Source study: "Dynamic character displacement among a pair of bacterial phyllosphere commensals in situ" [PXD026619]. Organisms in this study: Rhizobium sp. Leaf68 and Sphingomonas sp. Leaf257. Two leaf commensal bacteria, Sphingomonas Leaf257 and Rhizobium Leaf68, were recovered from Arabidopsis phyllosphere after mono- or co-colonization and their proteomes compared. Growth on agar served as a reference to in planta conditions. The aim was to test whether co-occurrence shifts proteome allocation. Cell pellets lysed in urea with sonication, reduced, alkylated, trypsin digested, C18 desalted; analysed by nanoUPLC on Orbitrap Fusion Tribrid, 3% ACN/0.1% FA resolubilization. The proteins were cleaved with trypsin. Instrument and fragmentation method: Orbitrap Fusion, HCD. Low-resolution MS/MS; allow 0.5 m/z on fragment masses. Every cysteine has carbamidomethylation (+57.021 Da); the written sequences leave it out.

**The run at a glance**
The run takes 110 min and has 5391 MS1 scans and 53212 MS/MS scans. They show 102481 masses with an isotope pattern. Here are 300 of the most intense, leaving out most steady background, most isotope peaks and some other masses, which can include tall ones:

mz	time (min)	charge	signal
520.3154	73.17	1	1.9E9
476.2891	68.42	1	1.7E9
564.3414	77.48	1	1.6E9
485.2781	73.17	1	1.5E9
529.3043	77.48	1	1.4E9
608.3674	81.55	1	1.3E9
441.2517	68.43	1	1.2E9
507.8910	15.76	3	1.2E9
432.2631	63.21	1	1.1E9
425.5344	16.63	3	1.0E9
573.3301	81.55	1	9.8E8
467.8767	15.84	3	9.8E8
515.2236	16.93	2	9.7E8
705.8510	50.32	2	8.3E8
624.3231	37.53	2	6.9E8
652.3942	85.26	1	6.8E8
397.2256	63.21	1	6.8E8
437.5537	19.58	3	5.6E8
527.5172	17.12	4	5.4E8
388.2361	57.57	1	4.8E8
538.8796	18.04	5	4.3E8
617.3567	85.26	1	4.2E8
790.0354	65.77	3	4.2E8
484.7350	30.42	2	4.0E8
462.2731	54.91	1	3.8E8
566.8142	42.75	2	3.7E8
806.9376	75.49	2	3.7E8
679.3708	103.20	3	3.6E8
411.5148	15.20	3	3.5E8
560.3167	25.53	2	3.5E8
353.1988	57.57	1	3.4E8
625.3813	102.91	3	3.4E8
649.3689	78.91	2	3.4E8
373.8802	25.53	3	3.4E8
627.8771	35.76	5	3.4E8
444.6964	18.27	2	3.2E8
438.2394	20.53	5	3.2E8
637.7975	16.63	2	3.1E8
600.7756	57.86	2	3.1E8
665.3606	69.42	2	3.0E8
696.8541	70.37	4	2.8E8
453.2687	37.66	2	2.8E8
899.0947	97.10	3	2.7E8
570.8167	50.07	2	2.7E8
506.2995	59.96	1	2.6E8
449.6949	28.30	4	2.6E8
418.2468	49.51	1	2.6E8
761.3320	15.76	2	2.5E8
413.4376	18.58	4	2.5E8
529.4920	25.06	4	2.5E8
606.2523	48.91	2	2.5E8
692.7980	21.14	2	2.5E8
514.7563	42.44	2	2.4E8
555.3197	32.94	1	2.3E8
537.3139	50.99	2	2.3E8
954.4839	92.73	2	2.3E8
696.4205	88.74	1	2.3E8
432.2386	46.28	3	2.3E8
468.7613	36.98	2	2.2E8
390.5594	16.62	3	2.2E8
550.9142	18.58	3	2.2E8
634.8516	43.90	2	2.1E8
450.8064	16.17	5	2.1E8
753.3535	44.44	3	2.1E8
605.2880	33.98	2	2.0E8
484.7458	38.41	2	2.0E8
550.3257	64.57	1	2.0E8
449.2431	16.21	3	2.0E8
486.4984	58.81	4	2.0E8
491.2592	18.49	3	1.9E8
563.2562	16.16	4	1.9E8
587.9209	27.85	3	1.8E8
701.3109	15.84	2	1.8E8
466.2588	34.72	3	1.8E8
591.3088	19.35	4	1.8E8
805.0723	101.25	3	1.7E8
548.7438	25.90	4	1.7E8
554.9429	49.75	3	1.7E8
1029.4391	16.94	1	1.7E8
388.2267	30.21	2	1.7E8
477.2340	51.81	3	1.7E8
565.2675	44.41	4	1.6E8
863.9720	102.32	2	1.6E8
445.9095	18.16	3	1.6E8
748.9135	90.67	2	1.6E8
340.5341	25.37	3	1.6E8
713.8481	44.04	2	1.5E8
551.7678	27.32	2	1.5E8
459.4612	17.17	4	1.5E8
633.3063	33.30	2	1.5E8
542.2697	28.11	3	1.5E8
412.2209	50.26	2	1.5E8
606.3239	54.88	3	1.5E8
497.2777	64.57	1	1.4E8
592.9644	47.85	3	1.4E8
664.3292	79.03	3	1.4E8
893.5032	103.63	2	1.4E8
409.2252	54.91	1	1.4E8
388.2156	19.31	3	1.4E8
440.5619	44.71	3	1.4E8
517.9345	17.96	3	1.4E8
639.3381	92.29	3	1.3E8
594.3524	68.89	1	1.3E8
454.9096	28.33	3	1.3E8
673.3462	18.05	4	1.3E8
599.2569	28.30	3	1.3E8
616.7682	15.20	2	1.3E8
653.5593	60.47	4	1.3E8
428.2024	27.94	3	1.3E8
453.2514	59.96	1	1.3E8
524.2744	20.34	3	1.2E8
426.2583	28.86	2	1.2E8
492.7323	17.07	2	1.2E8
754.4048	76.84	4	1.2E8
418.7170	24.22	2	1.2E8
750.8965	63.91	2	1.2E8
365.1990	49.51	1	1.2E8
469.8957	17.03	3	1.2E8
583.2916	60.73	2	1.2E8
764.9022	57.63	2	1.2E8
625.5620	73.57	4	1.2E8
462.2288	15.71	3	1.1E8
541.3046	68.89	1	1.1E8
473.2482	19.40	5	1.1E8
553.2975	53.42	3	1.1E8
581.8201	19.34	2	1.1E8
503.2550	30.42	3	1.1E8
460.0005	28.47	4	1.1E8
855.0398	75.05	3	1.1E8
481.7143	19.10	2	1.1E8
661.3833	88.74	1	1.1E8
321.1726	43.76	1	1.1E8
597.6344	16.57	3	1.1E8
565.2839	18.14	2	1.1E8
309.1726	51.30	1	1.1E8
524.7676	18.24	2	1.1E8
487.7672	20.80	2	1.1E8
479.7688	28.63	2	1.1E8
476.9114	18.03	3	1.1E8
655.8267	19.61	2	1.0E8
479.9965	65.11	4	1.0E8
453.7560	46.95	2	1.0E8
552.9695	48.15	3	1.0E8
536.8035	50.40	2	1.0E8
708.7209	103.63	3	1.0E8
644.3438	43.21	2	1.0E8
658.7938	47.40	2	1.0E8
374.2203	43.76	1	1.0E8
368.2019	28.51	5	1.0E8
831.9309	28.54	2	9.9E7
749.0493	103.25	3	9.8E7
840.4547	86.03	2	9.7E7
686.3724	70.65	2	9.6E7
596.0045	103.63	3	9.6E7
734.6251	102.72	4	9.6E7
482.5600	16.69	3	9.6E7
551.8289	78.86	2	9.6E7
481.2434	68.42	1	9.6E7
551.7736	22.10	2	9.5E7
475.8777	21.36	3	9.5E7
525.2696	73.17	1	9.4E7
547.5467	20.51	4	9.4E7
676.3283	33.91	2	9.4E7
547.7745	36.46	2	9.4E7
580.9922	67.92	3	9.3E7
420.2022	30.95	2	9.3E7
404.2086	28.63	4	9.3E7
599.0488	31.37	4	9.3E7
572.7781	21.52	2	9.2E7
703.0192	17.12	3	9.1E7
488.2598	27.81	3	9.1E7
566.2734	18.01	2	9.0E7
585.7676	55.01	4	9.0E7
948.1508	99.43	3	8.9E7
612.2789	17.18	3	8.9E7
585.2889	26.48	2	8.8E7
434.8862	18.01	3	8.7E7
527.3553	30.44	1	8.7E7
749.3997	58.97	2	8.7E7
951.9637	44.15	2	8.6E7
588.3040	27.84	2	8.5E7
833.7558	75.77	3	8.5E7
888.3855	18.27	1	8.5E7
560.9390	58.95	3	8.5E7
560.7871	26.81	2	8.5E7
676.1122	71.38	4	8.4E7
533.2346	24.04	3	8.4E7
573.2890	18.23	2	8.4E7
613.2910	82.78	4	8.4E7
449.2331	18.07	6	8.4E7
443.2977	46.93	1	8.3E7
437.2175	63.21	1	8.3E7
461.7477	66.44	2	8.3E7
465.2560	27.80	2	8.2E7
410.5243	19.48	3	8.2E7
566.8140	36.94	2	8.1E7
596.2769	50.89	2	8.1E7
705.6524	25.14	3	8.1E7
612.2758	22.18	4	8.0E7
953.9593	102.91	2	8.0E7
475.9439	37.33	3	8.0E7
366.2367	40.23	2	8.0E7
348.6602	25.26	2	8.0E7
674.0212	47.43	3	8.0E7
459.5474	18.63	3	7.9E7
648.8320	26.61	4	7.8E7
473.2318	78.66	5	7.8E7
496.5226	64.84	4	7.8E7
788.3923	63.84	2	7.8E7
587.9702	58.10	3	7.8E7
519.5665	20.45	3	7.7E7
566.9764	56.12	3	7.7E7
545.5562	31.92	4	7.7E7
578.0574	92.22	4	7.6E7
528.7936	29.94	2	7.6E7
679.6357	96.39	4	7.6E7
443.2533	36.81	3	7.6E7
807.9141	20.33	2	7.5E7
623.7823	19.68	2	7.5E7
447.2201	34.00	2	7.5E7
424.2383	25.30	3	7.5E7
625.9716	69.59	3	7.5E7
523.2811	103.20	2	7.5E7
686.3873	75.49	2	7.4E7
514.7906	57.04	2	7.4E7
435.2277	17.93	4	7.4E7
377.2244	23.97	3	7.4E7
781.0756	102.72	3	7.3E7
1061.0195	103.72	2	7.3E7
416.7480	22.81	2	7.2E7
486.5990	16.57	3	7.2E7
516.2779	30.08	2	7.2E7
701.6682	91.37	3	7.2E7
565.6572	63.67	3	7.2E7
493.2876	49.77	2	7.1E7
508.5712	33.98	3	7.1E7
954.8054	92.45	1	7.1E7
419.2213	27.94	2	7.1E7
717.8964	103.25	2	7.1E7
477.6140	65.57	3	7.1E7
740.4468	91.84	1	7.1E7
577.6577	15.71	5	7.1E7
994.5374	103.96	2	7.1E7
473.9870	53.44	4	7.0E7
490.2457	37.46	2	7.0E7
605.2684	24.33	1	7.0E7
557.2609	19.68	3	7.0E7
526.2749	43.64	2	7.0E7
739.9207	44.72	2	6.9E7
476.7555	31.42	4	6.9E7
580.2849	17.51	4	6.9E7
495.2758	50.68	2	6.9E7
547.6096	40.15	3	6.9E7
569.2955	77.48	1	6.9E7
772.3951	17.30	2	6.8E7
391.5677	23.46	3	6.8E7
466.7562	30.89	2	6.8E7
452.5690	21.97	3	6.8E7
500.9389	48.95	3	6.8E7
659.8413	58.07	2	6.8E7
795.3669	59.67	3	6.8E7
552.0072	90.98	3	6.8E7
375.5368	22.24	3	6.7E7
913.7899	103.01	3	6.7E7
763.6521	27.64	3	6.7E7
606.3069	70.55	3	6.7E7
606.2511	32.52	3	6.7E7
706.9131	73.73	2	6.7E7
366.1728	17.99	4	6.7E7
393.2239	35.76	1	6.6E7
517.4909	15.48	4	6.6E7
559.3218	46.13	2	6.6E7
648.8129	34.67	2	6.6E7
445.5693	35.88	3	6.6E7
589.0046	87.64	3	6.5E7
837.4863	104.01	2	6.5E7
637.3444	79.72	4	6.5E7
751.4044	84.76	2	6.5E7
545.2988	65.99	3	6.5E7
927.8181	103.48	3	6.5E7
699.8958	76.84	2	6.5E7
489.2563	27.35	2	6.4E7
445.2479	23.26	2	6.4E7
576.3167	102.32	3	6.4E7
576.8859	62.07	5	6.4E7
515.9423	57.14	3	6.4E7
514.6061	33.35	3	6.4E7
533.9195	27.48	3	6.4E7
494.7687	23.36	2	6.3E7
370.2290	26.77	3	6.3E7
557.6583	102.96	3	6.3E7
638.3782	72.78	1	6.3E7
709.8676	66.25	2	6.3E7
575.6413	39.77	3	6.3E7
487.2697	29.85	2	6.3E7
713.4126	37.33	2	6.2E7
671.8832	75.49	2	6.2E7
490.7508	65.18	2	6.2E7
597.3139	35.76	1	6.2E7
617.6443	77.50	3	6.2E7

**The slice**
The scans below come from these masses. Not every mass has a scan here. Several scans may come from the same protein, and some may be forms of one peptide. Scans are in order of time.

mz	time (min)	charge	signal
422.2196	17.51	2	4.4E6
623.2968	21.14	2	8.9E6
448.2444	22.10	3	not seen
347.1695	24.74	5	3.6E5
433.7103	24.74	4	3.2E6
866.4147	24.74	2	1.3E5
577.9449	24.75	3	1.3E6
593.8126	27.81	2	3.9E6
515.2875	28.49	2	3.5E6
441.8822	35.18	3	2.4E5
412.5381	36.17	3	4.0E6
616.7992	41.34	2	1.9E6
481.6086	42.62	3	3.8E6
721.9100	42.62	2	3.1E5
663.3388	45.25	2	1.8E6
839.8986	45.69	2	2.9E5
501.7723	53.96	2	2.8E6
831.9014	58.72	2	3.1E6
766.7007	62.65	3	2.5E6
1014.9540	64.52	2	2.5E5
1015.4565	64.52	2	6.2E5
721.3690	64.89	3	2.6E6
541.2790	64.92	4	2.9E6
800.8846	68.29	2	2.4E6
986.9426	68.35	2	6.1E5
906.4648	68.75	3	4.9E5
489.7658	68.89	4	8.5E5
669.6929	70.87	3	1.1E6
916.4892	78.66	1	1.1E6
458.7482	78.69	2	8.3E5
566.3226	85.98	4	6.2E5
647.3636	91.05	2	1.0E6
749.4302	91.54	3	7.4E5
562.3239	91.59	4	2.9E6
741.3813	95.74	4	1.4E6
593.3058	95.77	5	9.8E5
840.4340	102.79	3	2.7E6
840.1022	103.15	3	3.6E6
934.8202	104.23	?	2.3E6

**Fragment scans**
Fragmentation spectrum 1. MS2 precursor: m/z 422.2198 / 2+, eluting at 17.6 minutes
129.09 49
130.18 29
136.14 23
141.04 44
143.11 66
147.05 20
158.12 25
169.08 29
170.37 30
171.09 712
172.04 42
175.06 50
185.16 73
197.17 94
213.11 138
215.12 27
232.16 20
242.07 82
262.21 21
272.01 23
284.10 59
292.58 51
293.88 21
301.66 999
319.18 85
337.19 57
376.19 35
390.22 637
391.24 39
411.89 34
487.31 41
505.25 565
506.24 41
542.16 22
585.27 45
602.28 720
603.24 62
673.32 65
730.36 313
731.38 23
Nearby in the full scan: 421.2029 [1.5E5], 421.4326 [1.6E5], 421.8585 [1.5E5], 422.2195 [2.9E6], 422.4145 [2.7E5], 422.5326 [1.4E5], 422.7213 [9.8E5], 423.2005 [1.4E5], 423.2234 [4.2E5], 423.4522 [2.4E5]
Peak identities: 301.66: y6++, 602.28: y6, 171.09: b2, 390.22: y4, 505.25: y5, 730.36: y8, 319.18: y3, 242.07: b3, 143.11: a2, 673.32: y7, 603.24: y6 13C, 337.19: y7++, 175.06: y1, 585.27: y6-NH3, 506.24: y5 13C, 487.31: y5-H2O, 391.24: y4 13C, 215.12: y2-NH3, 158.12: y1-NH3, 731.38: y8 13C, 232.16: y2
Peptide call: LGAPDASGR (firm)

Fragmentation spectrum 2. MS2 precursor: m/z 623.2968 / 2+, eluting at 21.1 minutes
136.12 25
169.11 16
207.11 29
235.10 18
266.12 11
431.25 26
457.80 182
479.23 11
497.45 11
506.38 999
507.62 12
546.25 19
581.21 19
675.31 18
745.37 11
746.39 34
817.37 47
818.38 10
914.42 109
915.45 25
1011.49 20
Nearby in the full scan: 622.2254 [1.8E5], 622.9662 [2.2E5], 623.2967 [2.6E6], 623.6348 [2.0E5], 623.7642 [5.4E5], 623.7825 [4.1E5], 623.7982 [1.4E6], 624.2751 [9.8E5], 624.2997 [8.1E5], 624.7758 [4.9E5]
Peak identities: 506.38: y10++, 457.80: y9++, 914.42: y9, 817.37: y8, 746.39: y7, 207.11: a2, 431.25: y4, 1011.49: y10, 546.25: y5, 235.10: b2, 818.38: y8 13C
Peptide call: YAPPAAEDQAGR (firm)

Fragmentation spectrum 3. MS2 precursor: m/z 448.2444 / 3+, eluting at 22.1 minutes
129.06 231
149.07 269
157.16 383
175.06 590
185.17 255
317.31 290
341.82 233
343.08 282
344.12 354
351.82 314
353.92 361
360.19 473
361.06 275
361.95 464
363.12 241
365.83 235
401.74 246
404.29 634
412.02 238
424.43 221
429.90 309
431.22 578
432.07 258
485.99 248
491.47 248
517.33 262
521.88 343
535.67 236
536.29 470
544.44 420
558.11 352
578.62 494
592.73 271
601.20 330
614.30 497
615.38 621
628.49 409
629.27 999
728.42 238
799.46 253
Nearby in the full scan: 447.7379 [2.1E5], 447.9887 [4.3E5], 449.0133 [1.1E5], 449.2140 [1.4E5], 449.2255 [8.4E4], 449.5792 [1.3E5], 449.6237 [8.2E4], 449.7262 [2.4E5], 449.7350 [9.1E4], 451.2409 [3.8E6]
Peak identities: 629.27: b6, 615.38: y6, 175.06: y1, 431.22: y4, 360.19: y3, 544.44: y5, 157.16: y1-H2O, 558.11: b5, 521.88: y10++, 343.08: y3-NH3, 799.46: b8, 728.42: b7, 129.06: a1
Peptide call: RSGEQAVALAGQR (firm)

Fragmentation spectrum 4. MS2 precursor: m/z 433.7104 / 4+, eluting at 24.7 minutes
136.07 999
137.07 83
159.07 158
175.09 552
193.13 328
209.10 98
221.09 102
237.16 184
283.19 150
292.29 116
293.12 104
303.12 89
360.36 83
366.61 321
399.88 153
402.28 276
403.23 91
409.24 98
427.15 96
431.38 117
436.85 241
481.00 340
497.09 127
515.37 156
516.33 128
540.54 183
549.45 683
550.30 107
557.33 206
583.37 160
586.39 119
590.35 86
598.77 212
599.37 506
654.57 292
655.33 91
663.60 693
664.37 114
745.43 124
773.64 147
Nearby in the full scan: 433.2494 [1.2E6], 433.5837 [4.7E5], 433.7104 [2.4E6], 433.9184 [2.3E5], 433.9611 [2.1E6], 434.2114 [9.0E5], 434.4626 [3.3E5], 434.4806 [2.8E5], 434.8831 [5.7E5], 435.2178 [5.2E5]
Peak identities: 136.07: immonium Y, 663.60: y10++, 549.45: y8++, 175.09: y1, 481.00: y7++, 366.61: y8+++, 598.77: y9++, 583.37: y4, 159.07: a2, 399.88: y9+++, 773.64: y12++, 497.09: y11+++, 431.38: y6++, 292.29: y4++, 409.24: y3-H2O, 427.15: y3
Peptide call: VSGYEVHVYDRHDR (firm)

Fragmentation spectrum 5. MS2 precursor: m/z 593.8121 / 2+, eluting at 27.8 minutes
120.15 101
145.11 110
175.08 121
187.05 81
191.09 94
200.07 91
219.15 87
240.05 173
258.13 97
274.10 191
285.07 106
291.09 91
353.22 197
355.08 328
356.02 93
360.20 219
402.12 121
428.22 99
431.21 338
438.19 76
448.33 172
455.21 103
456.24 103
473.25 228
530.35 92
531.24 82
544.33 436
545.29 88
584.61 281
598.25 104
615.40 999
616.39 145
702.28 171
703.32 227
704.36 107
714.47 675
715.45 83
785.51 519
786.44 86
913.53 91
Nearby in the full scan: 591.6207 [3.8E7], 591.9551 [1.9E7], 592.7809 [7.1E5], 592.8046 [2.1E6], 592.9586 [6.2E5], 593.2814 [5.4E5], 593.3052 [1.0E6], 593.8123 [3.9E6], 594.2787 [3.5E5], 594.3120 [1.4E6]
Against scan 3, the neutral mass is about 156.10 Da lighter. Recurring here: that scan's y1, y3, y4, y5 and y6. Moved by the same mass: that scan's b5 to 402.12 (b4 here), b6 to 473.25 (b5 here).
Peak identities: 615.40: y6, 714.47: y7, 785.51: y8, 544.33: y5, 431.21: y4, 473.25: b5, 360.20: y3, 274.10: b3, 616.39: y6 13C, 175.08: y1, 402.12: b4, 145.11: b2, 455.21: b5-H2O, 913.53: y9, 545.29: y5 13C, 786.44: y8 13C, 715.45: y7 13C
Peptide call: SGEQAVALAGQR (firm)

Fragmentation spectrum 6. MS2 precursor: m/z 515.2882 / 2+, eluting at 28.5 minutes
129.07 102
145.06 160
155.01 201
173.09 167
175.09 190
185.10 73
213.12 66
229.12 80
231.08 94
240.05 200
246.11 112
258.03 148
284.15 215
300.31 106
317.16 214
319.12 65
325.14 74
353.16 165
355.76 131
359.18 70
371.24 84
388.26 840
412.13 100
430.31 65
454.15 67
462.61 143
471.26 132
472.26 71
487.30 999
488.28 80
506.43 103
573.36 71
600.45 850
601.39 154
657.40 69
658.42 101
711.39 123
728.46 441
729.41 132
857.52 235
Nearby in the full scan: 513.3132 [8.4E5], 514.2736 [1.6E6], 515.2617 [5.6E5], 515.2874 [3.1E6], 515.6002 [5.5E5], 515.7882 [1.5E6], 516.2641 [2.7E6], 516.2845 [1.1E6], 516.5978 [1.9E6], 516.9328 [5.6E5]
Peak identities: 487.30: y5, 600.45: y6, 388.26: y4, 728.46: y7, 857.52: y8, 284.15: b3-H2O, 317.16: y3, 155.01: b2-H2O, 175.09: y1, 173.09: b2, 145.06: a2, 601.39: y6 13C, 729.41: y7 13C, 711.39: y7-NH3, 246.11: y2, 506.43: precursor-H2O++, 412.13: b4-H2O, 371.24: y4-NH3, 488.28: y5 13C, 229.12: y2-NH3, 430.31: b4
Peptide call: ATEQLVAAAR (firm)

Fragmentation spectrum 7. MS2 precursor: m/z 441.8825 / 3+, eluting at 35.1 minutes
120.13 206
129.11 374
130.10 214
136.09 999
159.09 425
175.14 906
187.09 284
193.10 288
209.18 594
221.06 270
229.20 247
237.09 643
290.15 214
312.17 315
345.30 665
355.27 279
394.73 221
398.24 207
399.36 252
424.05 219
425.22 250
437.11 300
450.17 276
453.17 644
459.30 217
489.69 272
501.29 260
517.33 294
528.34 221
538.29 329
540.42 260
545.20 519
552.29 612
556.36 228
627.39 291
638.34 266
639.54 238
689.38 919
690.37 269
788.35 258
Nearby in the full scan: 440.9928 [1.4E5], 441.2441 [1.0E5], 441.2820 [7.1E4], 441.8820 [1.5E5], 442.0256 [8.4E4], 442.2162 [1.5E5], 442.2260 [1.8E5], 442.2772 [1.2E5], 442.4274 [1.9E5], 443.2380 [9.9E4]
Against scan 4, this peptide measures about 408.19 Da lighter. The peaks in common include that scan's y1. Shifted by that mass, divided by the ion's charge: that scan's y8++ to 345.30 (y5++ here), y9++ to 394.73 (y6++ here), y10++ to 459.30 (y7++ here).
Peak identities: 136.09: immonium Y, 689.38: y5, 175.14: y1, 345.30: y5++, 453.17: y3, 552.29: y4, 159.09: a2, 187.09: b2, 690.37: y5 13C, 788.35: y6, 394.73: y6++, 459.30: y7++, 290.15: y2
Peptide call: VSGYEVHVYDR (firm)

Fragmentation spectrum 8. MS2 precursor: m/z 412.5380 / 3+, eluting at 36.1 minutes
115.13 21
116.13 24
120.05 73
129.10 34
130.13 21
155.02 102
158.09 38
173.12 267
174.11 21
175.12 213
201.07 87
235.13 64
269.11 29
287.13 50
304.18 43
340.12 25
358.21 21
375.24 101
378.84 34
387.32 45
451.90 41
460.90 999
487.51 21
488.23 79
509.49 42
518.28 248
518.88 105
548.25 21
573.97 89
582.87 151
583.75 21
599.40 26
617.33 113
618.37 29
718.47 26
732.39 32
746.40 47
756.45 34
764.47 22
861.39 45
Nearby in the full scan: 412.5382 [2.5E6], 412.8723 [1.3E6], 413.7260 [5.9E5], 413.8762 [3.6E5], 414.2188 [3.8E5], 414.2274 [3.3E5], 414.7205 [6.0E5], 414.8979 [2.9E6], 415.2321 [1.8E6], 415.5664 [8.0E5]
Peak identities: 460.90: y7++, 173.12: a2, 518.28: y8++, 175.12: y1, 582.87: y9++, 617.33: y5, 375.24: y3, 573.97: y9-H2O++, 201.07: b2, 488.23: y4, 120.05: immonium F, 287.13: y2-NH3, 387.32: y6++, 861.39: b7, 304.18: y2, 158.09: y1-NH3, 756.45: y6-NH3, 618.37: y5 13C, 358.21: y3-NH3
Peptide call: AEDFREIAER (firm)

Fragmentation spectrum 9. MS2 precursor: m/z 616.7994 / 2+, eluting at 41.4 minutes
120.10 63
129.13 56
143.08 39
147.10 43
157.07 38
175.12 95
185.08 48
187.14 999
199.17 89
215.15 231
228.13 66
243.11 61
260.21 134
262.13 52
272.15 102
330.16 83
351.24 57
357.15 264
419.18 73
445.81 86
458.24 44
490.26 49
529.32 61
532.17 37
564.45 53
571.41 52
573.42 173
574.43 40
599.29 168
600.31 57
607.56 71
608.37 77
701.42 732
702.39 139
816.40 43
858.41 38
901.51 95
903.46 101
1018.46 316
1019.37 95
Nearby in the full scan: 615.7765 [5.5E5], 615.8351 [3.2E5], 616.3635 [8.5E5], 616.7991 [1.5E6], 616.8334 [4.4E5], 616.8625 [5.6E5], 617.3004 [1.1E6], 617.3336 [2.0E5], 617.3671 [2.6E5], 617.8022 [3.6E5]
Peak identities: 187.14: a2, 701.42: y6, 1018.46: y9, 215.15: b2, 702.39: y6 13C, 272.15: y2, 903.46: y8, 1019.37: y9 13C, 175.12: y1, 330.16: b3, 419.18: y3, 120.10: immonium F, 351.24: y6++, 490.26: y4, 816.40: y7, 157.07: y1-H2O, 532.17: b5
Peptide call: TLDSDPNAFPR (firm)

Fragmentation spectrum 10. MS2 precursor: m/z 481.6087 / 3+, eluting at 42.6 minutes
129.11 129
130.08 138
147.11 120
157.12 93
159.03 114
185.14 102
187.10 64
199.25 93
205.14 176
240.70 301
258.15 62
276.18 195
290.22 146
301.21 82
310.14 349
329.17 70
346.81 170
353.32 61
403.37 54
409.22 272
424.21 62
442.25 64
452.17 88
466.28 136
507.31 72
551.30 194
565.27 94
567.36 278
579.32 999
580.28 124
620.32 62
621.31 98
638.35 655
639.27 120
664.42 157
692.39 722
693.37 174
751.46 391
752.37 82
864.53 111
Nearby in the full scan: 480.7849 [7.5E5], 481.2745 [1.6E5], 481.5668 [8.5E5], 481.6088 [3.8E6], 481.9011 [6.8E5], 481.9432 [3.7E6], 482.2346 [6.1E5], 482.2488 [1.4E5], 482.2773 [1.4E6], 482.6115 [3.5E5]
Peak identities: 579.32: b5, 692.39: b6, 638.35: y6, 751.46: y7, 310.14: y2, 240.70: b4++, 567.36: y5, 409.22: y3 or b3, 276.18: b2-H2O, 551.30: a5, 205.14: b3++ or y3++, 693.37: b6 13C, 346.81: b6++, 290.22: b5++, 130.08: y1-NH3, 466.28: y4, 129.11: a1 or y1-H2O, 580.28: b5 13C, 147.11: y1, 639.27: y6 13C, 864.53: y8, 621.31: y6-NH3, 752.37: y7 13C, 620.32: y6-H2O, 403.37: b7++
Peptide call: RHDAVLIATGVYK (firm)

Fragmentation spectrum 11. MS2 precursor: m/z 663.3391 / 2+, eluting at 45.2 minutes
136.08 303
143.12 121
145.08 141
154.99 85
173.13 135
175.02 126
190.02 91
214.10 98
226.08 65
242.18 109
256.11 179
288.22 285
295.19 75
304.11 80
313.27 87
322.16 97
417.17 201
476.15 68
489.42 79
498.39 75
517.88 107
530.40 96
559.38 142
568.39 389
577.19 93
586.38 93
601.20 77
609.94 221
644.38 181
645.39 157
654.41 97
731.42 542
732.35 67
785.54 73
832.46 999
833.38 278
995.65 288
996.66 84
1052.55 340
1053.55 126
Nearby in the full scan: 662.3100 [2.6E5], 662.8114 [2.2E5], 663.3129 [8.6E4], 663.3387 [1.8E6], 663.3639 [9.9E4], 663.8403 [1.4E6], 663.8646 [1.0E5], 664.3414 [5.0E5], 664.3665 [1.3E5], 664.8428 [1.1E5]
Peak identities: 832.46: y7, 731.42: y6, 568.39: y10-H2O++, 1052.55: y9, 136.08: immonium Y, 995.65: y8, 288.22: y2, 833.38: y7 13C, 417.17: y3, 644.38: y5, 256.11: b3-H2O, 145.08: a2, 173.13: b2, 175.02: y1, 1053.55: y9 13C, 517.88: y9-H2O++, 654.41: precursor-H2O++, 530.40: y4, 577.19: b6-H2O or y10++, 313.27: b4-H2O, 154.99: b2-H2O, 996.66: y8 13C, 489.42: y8-H2O++, 498.39: y8++, 476.15: b5-H2O, 732.35: y6 13C
Peptide call: ATTGYTSNLELR (firm)

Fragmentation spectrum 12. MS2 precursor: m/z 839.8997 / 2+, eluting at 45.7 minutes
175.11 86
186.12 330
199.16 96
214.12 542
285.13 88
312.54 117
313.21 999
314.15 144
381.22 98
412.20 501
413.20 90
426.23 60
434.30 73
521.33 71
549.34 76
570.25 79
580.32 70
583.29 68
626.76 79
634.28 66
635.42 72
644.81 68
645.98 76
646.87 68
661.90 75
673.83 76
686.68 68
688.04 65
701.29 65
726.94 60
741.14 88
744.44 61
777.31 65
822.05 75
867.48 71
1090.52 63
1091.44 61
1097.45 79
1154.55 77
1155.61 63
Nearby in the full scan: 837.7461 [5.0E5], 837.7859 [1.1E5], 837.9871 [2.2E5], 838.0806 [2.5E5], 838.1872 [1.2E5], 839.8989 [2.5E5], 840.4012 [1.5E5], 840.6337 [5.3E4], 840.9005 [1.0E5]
Peak identities: 313.21: b3, 214.12: b2, 412.20: b4, 186.12: a2, 413.20: b4 13C, 285.13: a3, 175.11: y1, 1097.45: y10, 1154.55: y11, 434.30: y3, 634.28: y12++, 1155.61: y11 13C
Peptide call: NVVVIGGGDTAM(+15.99)DCVR (firm)

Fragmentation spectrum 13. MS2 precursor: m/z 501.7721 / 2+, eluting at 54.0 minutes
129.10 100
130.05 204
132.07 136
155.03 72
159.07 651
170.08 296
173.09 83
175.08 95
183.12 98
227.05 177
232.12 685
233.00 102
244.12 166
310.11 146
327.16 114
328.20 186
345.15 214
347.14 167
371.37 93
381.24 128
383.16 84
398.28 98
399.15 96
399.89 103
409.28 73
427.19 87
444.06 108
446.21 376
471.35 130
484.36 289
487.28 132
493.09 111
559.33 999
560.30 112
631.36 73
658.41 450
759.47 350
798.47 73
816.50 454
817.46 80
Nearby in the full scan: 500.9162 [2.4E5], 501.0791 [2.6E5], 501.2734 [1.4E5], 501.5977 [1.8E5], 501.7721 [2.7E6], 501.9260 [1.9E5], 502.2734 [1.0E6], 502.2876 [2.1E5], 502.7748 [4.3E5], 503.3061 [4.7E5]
Peak identities: 559.33: y5, 232.12: y2, 816.50: y8, 658.41: y6, 446.21: y4, 759.47: y7, 345.15: b3, 347.14: y3, 244.12: b2, 327.16: b3-H2O, 560.30: y5 13C, 175.08: y1, 817.46: y8 13C, 798.47: y8-H2O
Peptide call: WGTVLVDGR (firm)

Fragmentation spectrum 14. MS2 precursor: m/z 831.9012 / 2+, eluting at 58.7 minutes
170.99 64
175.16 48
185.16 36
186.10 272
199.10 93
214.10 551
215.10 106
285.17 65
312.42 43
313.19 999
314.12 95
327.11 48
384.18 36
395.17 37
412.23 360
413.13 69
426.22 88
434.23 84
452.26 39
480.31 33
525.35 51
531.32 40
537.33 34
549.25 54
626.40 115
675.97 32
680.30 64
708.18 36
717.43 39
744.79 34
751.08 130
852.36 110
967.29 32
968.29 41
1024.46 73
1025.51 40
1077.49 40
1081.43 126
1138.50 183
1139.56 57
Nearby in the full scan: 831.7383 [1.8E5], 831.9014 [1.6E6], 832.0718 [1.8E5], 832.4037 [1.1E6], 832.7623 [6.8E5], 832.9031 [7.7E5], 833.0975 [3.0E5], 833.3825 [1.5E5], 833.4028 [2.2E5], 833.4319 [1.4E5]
Compared with scan 12, this peptide measures about 16.00 Da lighter. The peaks in common include scan 12's b2, b3, b4, y1 and y3. Shifted by that mass, divided by the ion's charge: scan 12's y10 to 1081.43, y11 to 1138.50, y12++ to 626.40.
Peak identities: 313.19: b3, 214.10: b2, 412.23: b4, 186.10: a2, 1138.50: y11, 1081.43: y10, 626.40: y12++, 852.36: y7, 434.23: y3, 1024.46: y9, 413.13: b4 13C, 285.17: a3, 680.30: y5, 1139.56: y11 13C, 549.25: y4, 525.35: b5, 175.16: y1, 531.32: y4-H2O, 1025.51: y9 13C, 395.17: b4-NH3, 384.18: a4, 675.97: y13++, 967.29: y8
Peptide call: NVVVIGGGDTAMDCVR (firm)

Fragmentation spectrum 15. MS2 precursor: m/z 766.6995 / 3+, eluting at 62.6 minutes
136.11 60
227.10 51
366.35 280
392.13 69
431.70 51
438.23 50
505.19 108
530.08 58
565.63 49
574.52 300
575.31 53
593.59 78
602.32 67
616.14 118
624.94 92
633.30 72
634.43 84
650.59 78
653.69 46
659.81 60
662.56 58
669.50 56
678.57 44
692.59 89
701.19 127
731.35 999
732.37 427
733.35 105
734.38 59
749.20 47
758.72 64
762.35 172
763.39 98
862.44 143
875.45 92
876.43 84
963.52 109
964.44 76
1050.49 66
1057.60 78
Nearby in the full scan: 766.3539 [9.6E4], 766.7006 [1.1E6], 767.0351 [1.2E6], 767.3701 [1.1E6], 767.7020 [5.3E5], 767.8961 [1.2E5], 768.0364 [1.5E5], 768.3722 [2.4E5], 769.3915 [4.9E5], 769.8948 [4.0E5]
Peak identities: 731.35: y6, 732.37: y6 13C, 574.52: b10++, 366.35: y6++, 762.35: b6, 862.44: y7, 963.52: y8, 505.19: y4, 763.39: b6 13C, 624.94: b11++, 875.45: b7, 634.43: y5, 964.44: y8 13C, 633.30: b5, 392.13: y3, 1050.49: y9, 136.11: immonium Y, 431.70: y7++, 438.23: b7++
Peptide call: LREAYELSNATSTMPEICGR (firm)

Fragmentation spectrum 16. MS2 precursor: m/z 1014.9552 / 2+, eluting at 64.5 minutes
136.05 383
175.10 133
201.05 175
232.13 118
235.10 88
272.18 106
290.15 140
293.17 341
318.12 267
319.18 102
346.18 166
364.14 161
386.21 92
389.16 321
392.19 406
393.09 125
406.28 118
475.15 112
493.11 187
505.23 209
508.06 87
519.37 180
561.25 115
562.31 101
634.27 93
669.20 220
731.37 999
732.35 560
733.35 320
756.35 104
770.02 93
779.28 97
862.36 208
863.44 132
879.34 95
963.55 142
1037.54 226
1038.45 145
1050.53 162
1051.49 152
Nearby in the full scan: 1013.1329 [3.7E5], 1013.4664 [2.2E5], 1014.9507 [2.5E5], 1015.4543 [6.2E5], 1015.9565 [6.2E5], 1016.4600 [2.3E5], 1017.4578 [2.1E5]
Relative to scan 15, this peptide measures about 269.18 Da lighter. Recurring here: scan 15's y3, y4, y5, y6, y7, y8 and y9. Shifted by that mass: scan 15's b5 to 364.14 (b3 here), b6 to 493.11 (b4 here).
Peak identities: 731.37: y6, 732.35: y6 13C, 392.19: y3, 136.05: immonium Y, 505.23: y4, 862.36: y7, 493.11: b4, 201.05: b2, 346.18: b3-H2O, 1050.53: y9, 364.14: b3, 963.55: y8, 175.10: y1, 863.44: y7 13C, 393.09: y3 13C, 232.13: y2, 475.15: b4-H2O, 779.28: a7, 634.27: y5
Peptide call: EAYELSNATSTMPEICGR (firm)

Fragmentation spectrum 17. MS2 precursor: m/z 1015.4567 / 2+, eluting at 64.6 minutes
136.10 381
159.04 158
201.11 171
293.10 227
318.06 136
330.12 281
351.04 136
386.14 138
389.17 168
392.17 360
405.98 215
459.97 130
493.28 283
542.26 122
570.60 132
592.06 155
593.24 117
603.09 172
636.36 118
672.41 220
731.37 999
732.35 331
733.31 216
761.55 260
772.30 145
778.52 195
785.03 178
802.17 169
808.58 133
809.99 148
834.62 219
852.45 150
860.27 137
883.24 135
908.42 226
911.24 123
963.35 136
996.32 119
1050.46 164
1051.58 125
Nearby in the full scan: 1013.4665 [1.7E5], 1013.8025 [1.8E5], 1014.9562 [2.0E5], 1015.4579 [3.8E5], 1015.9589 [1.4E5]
Peak identities: 731.37: y6, 136.10: immonium Y, 392.17: y3, 732.35: y6 13C, 493.28: b4, 201.11: b2, 1050.46: y9, 963.35: y8, 1051.58: y9 13C
Peptide call: EAYELSNATSTMPEICGR at M+1 (good)

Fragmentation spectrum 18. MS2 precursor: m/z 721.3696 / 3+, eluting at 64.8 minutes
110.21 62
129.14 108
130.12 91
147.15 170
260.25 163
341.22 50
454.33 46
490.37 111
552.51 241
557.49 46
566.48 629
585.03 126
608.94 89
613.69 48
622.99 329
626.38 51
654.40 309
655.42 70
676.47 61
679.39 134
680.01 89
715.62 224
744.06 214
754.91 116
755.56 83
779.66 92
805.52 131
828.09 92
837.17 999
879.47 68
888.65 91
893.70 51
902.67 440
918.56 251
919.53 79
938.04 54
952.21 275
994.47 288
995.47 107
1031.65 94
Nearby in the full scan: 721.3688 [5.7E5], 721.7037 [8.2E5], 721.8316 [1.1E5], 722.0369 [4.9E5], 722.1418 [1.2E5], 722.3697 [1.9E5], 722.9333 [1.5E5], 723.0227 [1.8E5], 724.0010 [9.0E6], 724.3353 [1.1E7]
Peak identities: 837.17: b16++, 566.48: b11++, 902.67: b17++, 622.99: b12++, 654.40: b6, 994.47: b10, 952.21: b18++, 918.56: y8, 715.62: precursor-H2O+++, 744.06: b14++, 147.15: y1, 260.25: y2, 679.39: b13++, 805.52: y7, 585.03: y10++, 754.91: y14++, 490.37: y4, 129.14: a1 or y1-H2O, 995.47: b10 13C, 1031.65: y9, 828.09: b16-H2O++, 779.66: b15++, 655.42: b6 13C, 879.47: b9, 110.21: immonium H, 676.47: y6, 626.38: a6, 893.70: b17-H2O++, 341.22: y3-H2O, 454.33: b4, 557.49: b11-H2O++
Peptide call: RAPEAEPGADHLLEADMVIK (firm)

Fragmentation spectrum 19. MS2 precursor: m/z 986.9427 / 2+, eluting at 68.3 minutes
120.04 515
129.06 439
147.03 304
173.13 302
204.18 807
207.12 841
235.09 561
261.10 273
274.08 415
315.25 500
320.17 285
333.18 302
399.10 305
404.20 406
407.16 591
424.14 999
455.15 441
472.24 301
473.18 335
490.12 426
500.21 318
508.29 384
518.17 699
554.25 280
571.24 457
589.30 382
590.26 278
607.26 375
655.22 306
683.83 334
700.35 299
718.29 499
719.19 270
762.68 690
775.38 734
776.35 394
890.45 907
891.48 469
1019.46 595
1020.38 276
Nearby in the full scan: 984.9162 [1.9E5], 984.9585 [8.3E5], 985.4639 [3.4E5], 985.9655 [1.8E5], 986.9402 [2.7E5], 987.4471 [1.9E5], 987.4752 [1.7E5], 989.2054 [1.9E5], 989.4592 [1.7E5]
Peak identities: 890.45: y9, 207.12: a2, 204.18: y2, 775.38: y8, 518.17: y5, 1019.46: y10, 407.16: b4, 235.09: b2, 120.04: immonium F, 718.29: y7 or b7-H2O, 891.48: y9 13C, 129.06: y1-H2O, 274.08: b3-H2O, 404.20: y4, 776.35: y8 13C, 508.29: b5, 589.30: b6-H2O, 607.26: b6, 683.83: y13++, 147.03: y1, 333.18: y3, 700.35: y7-H2O, 1020.38: y10 13C
Peptide call: SFGDTVEAFEN(+0.98)GSLNAEGK (good)

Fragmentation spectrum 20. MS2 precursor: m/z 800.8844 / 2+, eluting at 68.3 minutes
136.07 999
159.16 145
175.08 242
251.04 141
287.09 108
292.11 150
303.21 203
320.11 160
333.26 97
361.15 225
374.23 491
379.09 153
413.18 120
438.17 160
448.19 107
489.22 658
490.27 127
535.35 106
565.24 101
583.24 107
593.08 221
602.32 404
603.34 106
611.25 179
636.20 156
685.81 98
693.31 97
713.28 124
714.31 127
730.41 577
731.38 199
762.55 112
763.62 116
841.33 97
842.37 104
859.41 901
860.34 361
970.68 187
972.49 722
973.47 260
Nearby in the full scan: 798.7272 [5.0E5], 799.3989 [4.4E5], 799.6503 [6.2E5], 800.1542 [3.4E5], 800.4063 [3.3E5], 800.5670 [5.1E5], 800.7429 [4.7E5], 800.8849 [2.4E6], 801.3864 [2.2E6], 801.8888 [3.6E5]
Peak identities: 136.07: immonium Y, 859.41: y7, 972.49: y8, 489.22: y4, 730.41: y6, 374.23: y3, 602.32: y5, 860.34: y7 13C, 973.47: y8 13C, 175.08: y1, 361.15: b4-H2O, 303.21: y2, 731.38: y6 13C, 611.25: b6-H2O, 438.17: a5, 379.09: b4, 292.11: b3, 490.27: y4 13C, 714.31: a7, 713.28: y6-NH3, 448.19: b5-H2O, 603.34: y5 13C, 842.37: y7-NH3
Peptide call: AGYSSYLEQLDAQR (firm)

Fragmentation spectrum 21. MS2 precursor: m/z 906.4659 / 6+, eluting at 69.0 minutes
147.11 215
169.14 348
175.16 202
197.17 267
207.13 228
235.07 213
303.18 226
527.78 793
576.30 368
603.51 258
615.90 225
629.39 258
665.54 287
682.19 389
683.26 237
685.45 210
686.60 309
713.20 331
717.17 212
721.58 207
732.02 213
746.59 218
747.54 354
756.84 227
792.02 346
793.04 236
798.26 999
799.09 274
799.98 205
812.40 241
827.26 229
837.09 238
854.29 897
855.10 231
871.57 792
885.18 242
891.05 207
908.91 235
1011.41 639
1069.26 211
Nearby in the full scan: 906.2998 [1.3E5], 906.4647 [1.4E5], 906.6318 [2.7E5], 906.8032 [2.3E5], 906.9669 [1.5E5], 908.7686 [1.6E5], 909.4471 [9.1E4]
Peak identities: nothing assigned
Peptide call: no reliable match

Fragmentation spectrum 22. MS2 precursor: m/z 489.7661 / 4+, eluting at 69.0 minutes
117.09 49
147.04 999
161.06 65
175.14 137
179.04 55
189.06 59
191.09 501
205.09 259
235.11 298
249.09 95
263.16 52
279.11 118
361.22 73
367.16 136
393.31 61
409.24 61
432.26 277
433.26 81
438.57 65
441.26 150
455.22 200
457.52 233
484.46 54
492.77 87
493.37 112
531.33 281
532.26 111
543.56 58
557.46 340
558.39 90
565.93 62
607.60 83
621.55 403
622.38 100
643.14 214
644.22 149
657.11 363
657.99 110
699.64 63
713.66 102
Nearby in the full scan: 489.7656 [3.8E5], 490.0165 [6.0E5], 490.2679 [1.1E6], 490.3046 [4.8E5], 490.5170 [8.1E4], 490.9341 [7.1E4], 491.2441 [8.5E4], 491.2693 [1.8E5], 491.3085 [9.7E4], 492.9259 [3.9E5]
Peak identities: 621.55: b10++, 657.11: b11++, 557.46: b9++, 531.33: y5, 432.26: y4, 457.52: b7++, 175.14: y1, 532.26: y5 13C, 713.66: b12++, 492.77: b8++, 433.26: y4 13C, 361.22: y3, 263.16: b4++
Peptide call: RRPDLFQAEQALVAADR (firm)

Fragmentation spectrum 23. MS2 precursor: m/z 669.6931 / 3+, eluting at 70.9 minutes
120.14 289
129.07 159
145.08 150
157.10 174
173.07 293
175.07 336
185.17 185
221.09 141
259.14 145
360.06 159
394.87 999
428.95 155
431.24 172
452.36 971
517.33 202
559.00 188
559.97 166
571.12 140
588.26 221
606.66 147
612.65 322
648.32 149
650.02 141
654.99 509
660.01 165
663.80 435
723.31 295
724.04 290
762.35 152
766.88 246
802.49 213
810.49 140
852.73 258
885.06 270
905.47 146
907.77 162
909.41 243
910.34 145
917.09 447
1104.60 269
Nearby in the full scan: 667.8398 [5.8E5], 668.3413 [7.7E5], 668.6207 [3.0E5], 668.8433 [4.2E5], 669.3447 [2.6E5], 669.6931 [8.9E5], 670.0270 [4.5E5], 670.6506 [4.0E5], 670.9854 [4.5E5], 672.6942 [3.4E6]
Peak identities: 394.87: y7++, 452.36: y8++, 917.09: b17++, 663.80: precursor-H2O+++, 175.07: y1, 612.65: y16+++, 173.07: b2, 120.14: immonium F, 1104.60: b10, 766.88: y13-NH3++ or y13-H2O++, 588.26: y5, 517.33: y4, 157.10: y1-H2O, 145.08: a2, 259.14: y4++
Peptide call: TALTAFREVDDSLASVRR (good)

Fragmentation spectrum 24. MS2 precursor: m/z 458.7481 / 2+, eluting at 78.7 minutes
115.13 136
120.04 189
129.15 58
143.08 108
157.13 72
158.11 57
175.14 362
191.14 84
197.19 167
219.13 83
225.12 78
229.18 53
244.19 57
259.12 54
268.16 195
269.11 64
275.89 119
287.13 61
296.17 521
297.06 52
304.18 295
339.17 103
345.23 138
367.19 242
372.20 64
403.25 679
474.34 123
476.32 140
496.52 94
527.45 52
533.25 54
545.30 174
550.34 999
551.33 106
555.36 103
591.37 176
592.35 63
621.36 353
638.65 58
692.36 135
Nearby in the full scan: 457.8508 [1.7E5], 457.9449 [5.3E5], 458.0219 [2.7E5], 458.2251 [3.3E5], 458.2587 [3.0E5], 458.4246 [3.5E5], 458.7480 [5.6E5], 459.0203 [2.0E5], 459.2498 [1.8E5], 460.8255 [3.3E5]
Peak identities: 550.34: y4, 403.25: y3, 296.17: b3, 175.14: y1, 621.36: y5, 304.18: y2, 367.19: b4, 268.16: a3, 120.04: immonium F, 197.19: a2, 692.36: y6, 275.89: y4++, 551.33: y4 13C, 339.17: a4, 225.12: b2, 157.13: y1-H2O, 287.13: y2-NH3, 533.25: y4-NH3
Peptide call: (-17.03)-QLAAFVER (firm)

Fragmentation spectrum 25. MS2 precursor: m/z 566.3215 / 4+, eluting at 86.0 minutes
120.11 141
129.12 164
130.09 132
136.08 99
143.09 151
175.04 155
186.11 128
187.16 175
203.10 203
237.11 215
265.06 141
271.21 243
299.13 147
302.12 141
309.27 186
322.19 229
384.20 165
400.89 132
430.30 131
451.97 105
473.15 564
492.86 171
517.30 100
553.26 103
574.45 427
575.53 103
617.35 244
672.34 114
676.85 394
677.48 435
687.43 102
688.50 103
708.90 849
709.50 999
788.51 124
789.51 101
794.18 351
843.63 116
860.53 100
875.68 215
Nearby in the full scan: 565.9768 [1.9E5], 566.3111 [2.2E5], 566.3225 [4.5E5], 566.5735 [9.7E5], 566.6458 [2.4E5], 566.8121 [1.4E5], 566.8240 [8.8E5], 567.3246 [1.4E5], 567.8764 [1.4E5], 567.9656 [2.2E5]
Peak identities: 708.90: y12++, 473.15: y12+++, 574.45: b12++, 794.18: y14++, 617.35: y5, 271.21: a4, 322.19: y2, 875.68: y15++, 309.27: y5++, 129.12: b2, 175.04: y1, 299.13: b4, 120.11: immonium F, 186.11: b3, 136.08: immonium Y
Peptide call: AGGLLTYGIPGFKLEKPVVM(+15.99)R (good)

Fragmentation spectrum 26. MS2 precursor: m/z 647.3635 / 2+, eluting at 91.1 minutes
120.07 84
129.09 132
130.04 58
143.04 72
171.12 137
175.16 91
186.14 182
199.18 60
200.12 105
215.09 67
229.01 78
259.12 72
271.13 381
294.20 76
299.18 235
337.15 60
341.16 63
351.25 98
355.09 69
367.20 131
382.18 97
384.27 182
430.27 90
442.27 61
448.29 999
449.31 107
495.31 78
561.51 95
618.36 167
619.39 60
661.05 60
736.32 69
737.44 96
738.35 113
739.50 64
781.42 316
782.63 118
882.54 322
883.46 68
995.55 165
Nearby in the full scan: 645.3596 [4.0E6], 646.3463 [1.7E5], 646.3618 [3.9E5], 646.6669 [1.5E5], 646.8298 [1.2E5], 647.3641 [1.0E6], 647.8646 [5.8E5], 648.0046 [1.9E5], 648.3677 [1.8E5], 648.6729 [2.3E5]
Relative to scan 25, the neutral mass is about 968.54 Da lighter. The peaks in common include scan 25's b2, b3 and b4.
Peak identities: 448.29: y4, 271.13: a4, 882.54: y8, 781.42: y7, 299.18: b4, 384.27: a5, 186.14: b3, 618.36: y6, 995.55: y9, 129.09: b2, 449.31: y4 13C, 351.25: y3, 561.51: y5, 430.27: y4-H2O, 120.07: immonium F, 495.31: b6-H2O, 294.20: y2, 883.46: y8 13C, 619.39: y6 13C
Peptide call: AGGLLTYGIPGFK (firm)

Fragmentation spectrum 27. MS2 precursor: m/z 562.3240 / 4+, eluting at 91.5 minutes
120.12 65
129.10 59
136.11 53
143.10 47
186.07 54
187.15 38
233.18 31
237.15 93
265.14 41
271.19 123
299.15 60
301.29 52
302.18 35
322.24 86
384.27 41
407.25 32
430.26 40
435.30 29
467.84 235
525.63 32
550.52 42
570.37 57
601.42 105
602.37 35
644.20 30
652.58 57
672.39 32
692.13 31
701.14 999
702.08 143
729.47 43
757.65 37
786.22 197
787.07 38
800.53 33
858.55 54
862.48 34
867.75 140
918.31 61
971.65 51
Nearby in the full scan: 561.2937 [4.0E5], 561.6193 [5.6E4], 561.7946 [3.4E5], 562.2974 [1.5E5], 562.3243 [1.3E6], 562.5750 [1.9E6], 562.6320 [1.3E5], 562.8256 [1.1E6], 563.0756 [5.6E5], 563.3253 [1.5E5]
Against scan 25, this peptide measures about 15.99 Da lighter. The peaks in common include that scan's b2, b3 and b4. Shifted by that mass, divided by the ion's charge: scan 25's y5 to 601.42, y5++ to 301.29, y12++ to 701.14, y12+++ to 467.84, y14++ to 786.22.
Peak identities: 701.14: y12++, 467.84: y12+++, 786.22: y14++, 867.75: y15++, 271.19: a4, 601.42: y5, 120.12: immonium F, 299.15: b4, 129.10: b2, 652.58: y11++, 186.07: b3, 858.55: y7, 136.11: immonium Y, 301.29: y5++, 971.65: y8, 729.47: y6, 550.52: y9++, 384.27: a5, 757.65: y13++, 602.37: y5 13C
Peptide call: AGGLLTYGIPGFKLEKPVVMR (firm)

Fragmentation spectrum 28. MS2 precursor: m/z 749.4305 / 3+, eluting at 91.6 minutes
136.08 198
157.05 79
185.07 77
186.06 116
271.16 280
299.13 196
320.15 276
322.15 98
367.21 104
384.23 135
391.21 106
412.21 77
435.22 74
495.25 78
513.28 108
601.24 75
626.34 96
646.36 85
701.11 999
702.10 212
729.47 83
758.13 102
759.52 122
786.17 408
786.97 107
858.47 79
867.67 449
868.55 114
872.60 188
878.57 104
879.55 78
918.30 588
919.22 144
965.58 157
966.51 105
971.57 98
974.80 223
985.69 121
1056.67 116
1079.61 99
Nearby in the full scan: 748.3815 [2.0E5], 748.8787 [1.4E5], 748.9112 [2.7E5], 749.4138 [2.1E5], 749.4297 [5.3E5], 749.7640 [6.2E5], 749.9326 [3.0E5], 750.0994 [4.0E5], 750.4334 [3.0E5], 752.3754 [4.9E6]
The same neutral mass as scan 27, at another charge and at about the same time. Shared peaks include scan 27's b4, y5, y6, y7, y8, y12++, y14++ and y15++.
Peak identities: 701.11: y12++, 918.30: y16++, 867.67: y15++, 786.17: y14++, 271.16: a4, 974.80: y17++, 136.08: immonium Y, 299.13: b4, 965.58: y17-H2O++, 384.23: a5, 759.52: b15++, 186.06: b3, 513.28: b6, 971.57: y8, 729.47: y6, 157.05: y1-H2O, 858.47: y7, 495.25: b6-H2O, 412.21: b5, 601.24: y5, 435.22: y11+++
Peptide call: AGGLLTYGIPGFKLEKPVVMR (firm)

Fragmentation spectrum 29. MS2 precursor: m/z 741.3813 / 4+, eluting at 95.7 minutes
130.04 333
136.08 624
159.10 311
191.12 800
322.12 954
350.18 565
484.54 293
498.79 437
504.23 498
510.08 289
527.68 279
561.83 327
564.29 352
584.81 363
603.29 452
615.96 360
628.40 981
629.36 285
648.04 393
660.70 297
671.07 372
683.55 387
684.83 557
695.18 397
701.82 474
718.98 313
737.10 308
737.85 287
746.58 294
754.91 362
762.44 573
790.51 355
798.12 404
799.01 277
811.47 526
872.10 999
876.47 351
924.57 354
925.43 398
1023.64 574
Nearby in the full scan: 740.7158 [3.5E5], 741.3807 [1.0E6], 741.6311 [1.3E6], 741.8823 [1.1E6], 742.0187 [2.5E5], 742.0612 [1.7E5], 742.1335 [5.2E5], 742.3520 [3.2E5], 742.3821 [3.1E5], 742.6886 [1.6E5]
Peak identities: 872.10: y27+++, 628.40: b11++, 322.12: a2, 136.08: immonium Y, 1023.64: y10, 762.44: y16++, 350.18: b2, 684.83: b12++, 811.47: y8, 504.23: y5, 603.29: y6, 498.79: b8++, 798.12: y17++, 683.55: y14++, 924.57: y9, 564.29: b9++, 561.83: y11++, 718.98: y15++, 159.10: immonium W, 737.10: precursor-H2O++++
Peptide call: YWTAE(+14.02)HHGMAGIASAATAVVLAHVGQATK (fair)

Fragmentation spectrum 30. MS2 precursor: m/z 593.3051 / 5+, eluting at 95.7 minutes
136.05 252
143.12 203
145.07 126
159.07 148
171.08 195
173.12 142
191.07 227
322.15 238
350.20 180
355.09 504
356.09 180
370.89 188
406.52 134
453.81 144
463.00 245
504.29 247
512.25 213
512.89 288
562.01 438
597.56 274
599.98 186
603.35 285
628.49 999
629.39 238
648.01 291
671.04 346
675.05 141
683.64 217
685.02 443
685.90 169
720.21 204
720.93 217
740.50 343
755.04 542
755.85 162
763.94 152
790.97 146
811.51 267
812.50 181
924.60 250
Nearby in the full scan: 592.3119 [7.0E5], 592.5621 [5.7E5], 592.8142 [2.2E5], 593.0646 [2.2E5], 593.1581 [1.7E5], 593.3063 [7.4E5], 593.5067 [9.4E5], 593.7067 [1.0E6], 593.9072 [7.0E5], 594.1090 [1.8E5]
Peak identities: 628.49: b11++, 755.04: b14-H2O++, 685.02: b12++, 562.01: y11++, 740.50: y7, 603.35: y6, 597.56: y12++, 811.51: y8, 136.05: immonium Y, 924.60: y9, 504.29: y5, 463.00: y9++, 322.15: a2, 683.64: y14++, 370.89: y7++, 599.98: b10++, 812.50: y8 13C, 350.20: b2, 763.94: b14++, 159.07: immonium W, 406.52: y8++
Peptide call: YWTAE(+14.02)HHGMAGIASAATAVVLAHVGQATK (fair)

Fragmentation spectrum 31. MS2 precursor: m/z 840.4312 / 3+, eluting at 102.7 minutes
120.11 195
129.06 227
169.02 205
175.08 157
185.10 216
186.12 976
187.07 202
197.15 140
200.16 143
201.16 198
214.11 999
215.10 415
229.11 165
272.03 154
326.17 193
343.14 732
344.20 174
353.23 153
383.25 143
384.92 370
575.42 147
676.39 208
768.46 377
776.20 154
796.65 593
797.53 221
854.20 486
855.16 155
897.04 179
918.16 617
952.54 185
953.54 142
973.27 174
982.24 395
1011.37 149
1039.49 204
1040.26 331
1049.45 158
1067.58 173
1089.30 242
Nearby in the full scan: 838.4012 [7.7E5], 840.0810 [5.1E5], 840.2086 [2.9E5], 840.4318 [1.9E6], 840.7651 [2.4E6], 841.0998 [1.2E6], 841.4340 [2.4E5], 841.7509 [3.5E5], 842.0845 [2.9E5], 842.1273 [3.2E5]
Peak identities: 214.11: b2, 186.12: a2, 343.14: b3, 918.16: y18++, 796.65: y15++, 854.20: y16++, 982.24: y20++, 1089.30: y22++, 129.06: y1-H2O, 676.39: y6, 1039.49: y21++, 326.17: b3-NH3, 952.54: y8, 973.27: b20++ or y20-H2O++, 1067.58: y9, 1049.45: y9-H2O, 575.42: y5, 197.15: b2-NH3
Peptide call: NVEVDGAGAN(+0.98)GVIAALDYLTASNRK (good)

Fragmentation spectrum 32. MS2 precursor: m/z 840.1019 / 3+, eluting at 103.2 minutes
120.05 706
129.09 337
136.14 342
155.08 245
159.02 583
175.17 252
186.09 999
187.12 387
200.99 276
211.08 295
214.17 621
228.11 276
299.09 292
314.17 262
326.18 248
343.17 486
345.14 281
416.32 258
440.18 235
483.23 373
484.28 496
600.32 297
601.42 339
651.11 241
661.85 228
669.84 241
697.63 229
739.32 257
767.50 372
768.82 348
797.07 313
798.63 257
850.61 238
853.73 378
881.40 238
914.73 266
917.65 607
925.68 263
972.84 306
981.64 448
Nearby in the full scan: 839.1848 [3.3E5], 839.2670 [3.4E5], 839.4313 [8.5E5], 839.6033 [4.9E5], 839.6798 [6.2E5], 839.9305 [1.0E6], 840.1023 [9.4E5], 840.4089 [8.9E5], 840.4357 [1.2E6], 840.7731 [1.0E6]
Against scan 31, this peptide measures about 0.99 Da lighter. Recurring here: scan 31's b2, b3 and y16++.
Peak identities: 186.09: a2, 214.17: b2, 917.65: y18++, 343.17: b3, 981.64: y20++, 853.73: y16++, 136.14: immonium Y, 129.09: y1-H2O, 972.84: b20++, 326.18: b3-NH3, 669.84: b15++, 661.85: y12++
Peptide call: NVEVDGAGANGVIAALDYLTASNRK (good)

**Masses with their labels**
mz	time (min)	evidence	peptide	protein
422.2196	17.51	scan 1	LGAPDASGR	NAD(P)-dependent oxidoreductase (A0A7Y7URZ2)
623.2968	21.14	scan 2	YAPPAAEDQAGR	NAD(P)-dependent oxidoreductase (A0A7Y7URZ2)
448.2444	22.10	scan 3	RSGEQAVALAGQR	Efflux transporter outer membrane subunit (A0ABU5LMJ6)
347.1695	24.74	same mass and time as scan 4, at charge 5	VSGYEVHVYDRHDR	NAD(P)-dependent oxidoreductase (A0A7Y7URZ2)
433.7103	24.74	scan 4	VSGYEVHVYDRHDR	NAD(P)-dependent oxidoreductase (A0A7Y7URZ2)
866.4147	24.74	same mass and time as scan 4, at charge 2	VSGYEVHVYDRHDR	NAD(P)-dependent oxidoreductase (A0A7Y7URZ2)
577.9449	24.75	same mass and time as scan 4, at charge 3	VSGYEVHVYDRHDR	NAD(P)-dependent oxidoreductase (A0A7Y7URZ2)
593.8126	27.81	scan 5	SGEQAVALAGQR	Efflux transporter outer membrane subunit (A0ABU5LMJ6)
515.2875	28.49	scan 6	ATEQLVAAAR	Efflux transporter outer membrane subunit (A0ABU5LMJ6)
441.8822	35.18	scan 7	VSGYEVHVYDR	NAD(P)-dependent oxidoreductase (A0A7Y7URZ2)
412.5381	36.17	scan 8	AEDFREIAER	NAD(P)-dependent oxidoreductase (A0A7Y7URZ2)
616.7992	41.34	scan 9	TLDSDPNAFPR	Luciferase-like monooxygenase (A0A147J2J4)
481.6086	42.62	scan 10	RHDAVLIATGVYK	NAD(P)-dependent oxidoreductase (A0A7Y7URZ2)
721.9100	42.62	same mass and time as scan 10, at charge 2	RHDAVLIATGVYK	NAD(P)-dependent oxidoreductase (A0A7Y7URZ2)
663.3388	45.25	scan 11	ATTGYTSNLELR	Efflux transporter outer membrane subunit (A0ABU5LMJ6)
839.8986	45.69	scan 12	NVVVIGGGDTAM(+15.99)DCVR	NAD(P)-dependent oxidoreductase (A0A7Y7URZ2)
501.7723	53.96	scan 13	WGTVLVDGR	NAD(P)-dependent oxidoreductase (A0A7Y7URZ2)
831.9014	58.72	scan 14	NVVVIGGGDTAMDCVR	NAD(P)-dependent oxidoreductase (A0A7Y7URZ2)
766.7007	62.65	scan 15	LREAYELSNATSTMPEICGR	NAD(P)-dependent oxidoreductase (A0A7Y7URZ2)
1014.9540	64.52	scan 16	EAYELSNATSTMPEICGR	NAD(P)-dependent oxidoreductase (A0A7Y7URZ2)
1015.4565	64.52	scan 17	EAYELSNATSTMPEICGR at M+1	NAD(P)-dependent oxidoreductase (A0A7Y7URZ2)
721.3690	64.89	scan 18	RAPEAEPGADHLLEADMVIK	a variant or close relative of NAD(P)-dependent oxidoreductase (A0A7Y7URZ2)
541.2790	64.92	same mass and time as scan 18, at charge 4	RAPEAEPGADHLLEADMVIK	a variant or close relative of NAD(P)-dependent oxidoreductase (A0A7Y7URZ2)
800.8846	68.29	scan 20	AGYSSYLEQLDAQR	Efflux transporter outer membrane subunit (A0ABU5LMJ6)
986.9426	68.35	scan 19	SFGDTVEAFEN(+0.98)GSLNAEGK	NAD(P)-dependent oxidoreductase (A0A7Y7URZ2)
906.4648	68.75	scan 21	unlabelled	-
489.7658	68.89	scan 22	RRPDLFQAEQALVAADR	Efflux transporter outer membrane subunit (A0ABU5LMJ6)
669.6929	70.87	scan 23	TALTAFREVDDSLASVRR	Efflux transporter outer membrane subunit (A0ABU5LMJ6)
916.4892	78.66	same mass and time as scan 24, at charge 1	(-17.03)-QLAAFVER	Luciferase-like monooxygenase (A0A147J2J4)
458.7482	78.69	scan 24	(-17.03)-QLAAFVER	Luciferase-like monooxygenase (A0A147J2J4)
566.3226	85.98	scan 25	AGGLLTYGIPGFKLEKPVVM(+15.99)R	NAD(P)-dependent oxidoreductase (A0A7Y7URZ2)
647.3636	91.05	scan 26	AGGLLTYGIPGFK	NAD(P)-dependent oxidoreductase (A0A7Y7URZ2)
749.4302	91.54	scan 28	AGGLLTYGIPGFKLEKPVVMR	NAD(P)-dependent oxidoreductase (A0A7Y7URZ2)
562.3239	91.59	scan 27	AGGLLTYGIPGFKLEKPVVMR	NAD(P)-dependent oxidoreductase (A0A7Y7URZ2)
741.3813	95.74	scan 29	YWTAE(+14.02)HHGMAGIASAATAVVLAHVGQATK (uncertain)	Luciferase-like monooxygenase (A0A147J2J4), if the peptide is right
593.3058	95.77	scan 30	YWTAE(+14.02)HHGMAGIASAATAVVLAHVGQATK (uncertain)	Luciferase-like monooxygenase (A0A147J2J4), if the peptide is right
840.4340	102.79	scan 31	NVEVDGAGAN(+0.98)GVIAALDYLTASNRK	NAD(P)-dependent oxidoreductase (A0A7Y7URZ2)
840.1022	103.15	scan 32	NVEVDGAGANGVIAALDYLTASNRK	NAD(P)-dependent oxidoreductase (A0A7Y7URZ2)
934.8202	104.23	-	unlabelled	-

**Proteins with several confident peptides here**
- Scans 1, 2, 4, 7, 8, 10, 12, 13, 14, 15, 16, 17, 18, 19, 25, 26, 27, 28, 31 and 32: 15 peptides of NAD(P)-dependent oxidoreductase (HKX05_12045, A0A7Y7URZ2, Sphingomonas sanguinis) or of its close relatives.
- Scans 3, 5, 6, 11, 20, 22 and 23: 7 peptides of Efflux transporter outer membrane subunit (N4G62_03785, A0ABU5LMJ6, Sphingomonas sanguinis). These scans cover residues 202-213, 221-230, 276-292, 363-392 and 408-421 of its 462 residues.
- Scans 9 and 24: 2 peptides of Luciferase-like monooxygenase (SB4_01930, A0A147J2J4, Sphingomonas sanguinis). These scans cover residues 123-133 and 289-296 of its 333 residues. Scans 29 and 30 may belong here too.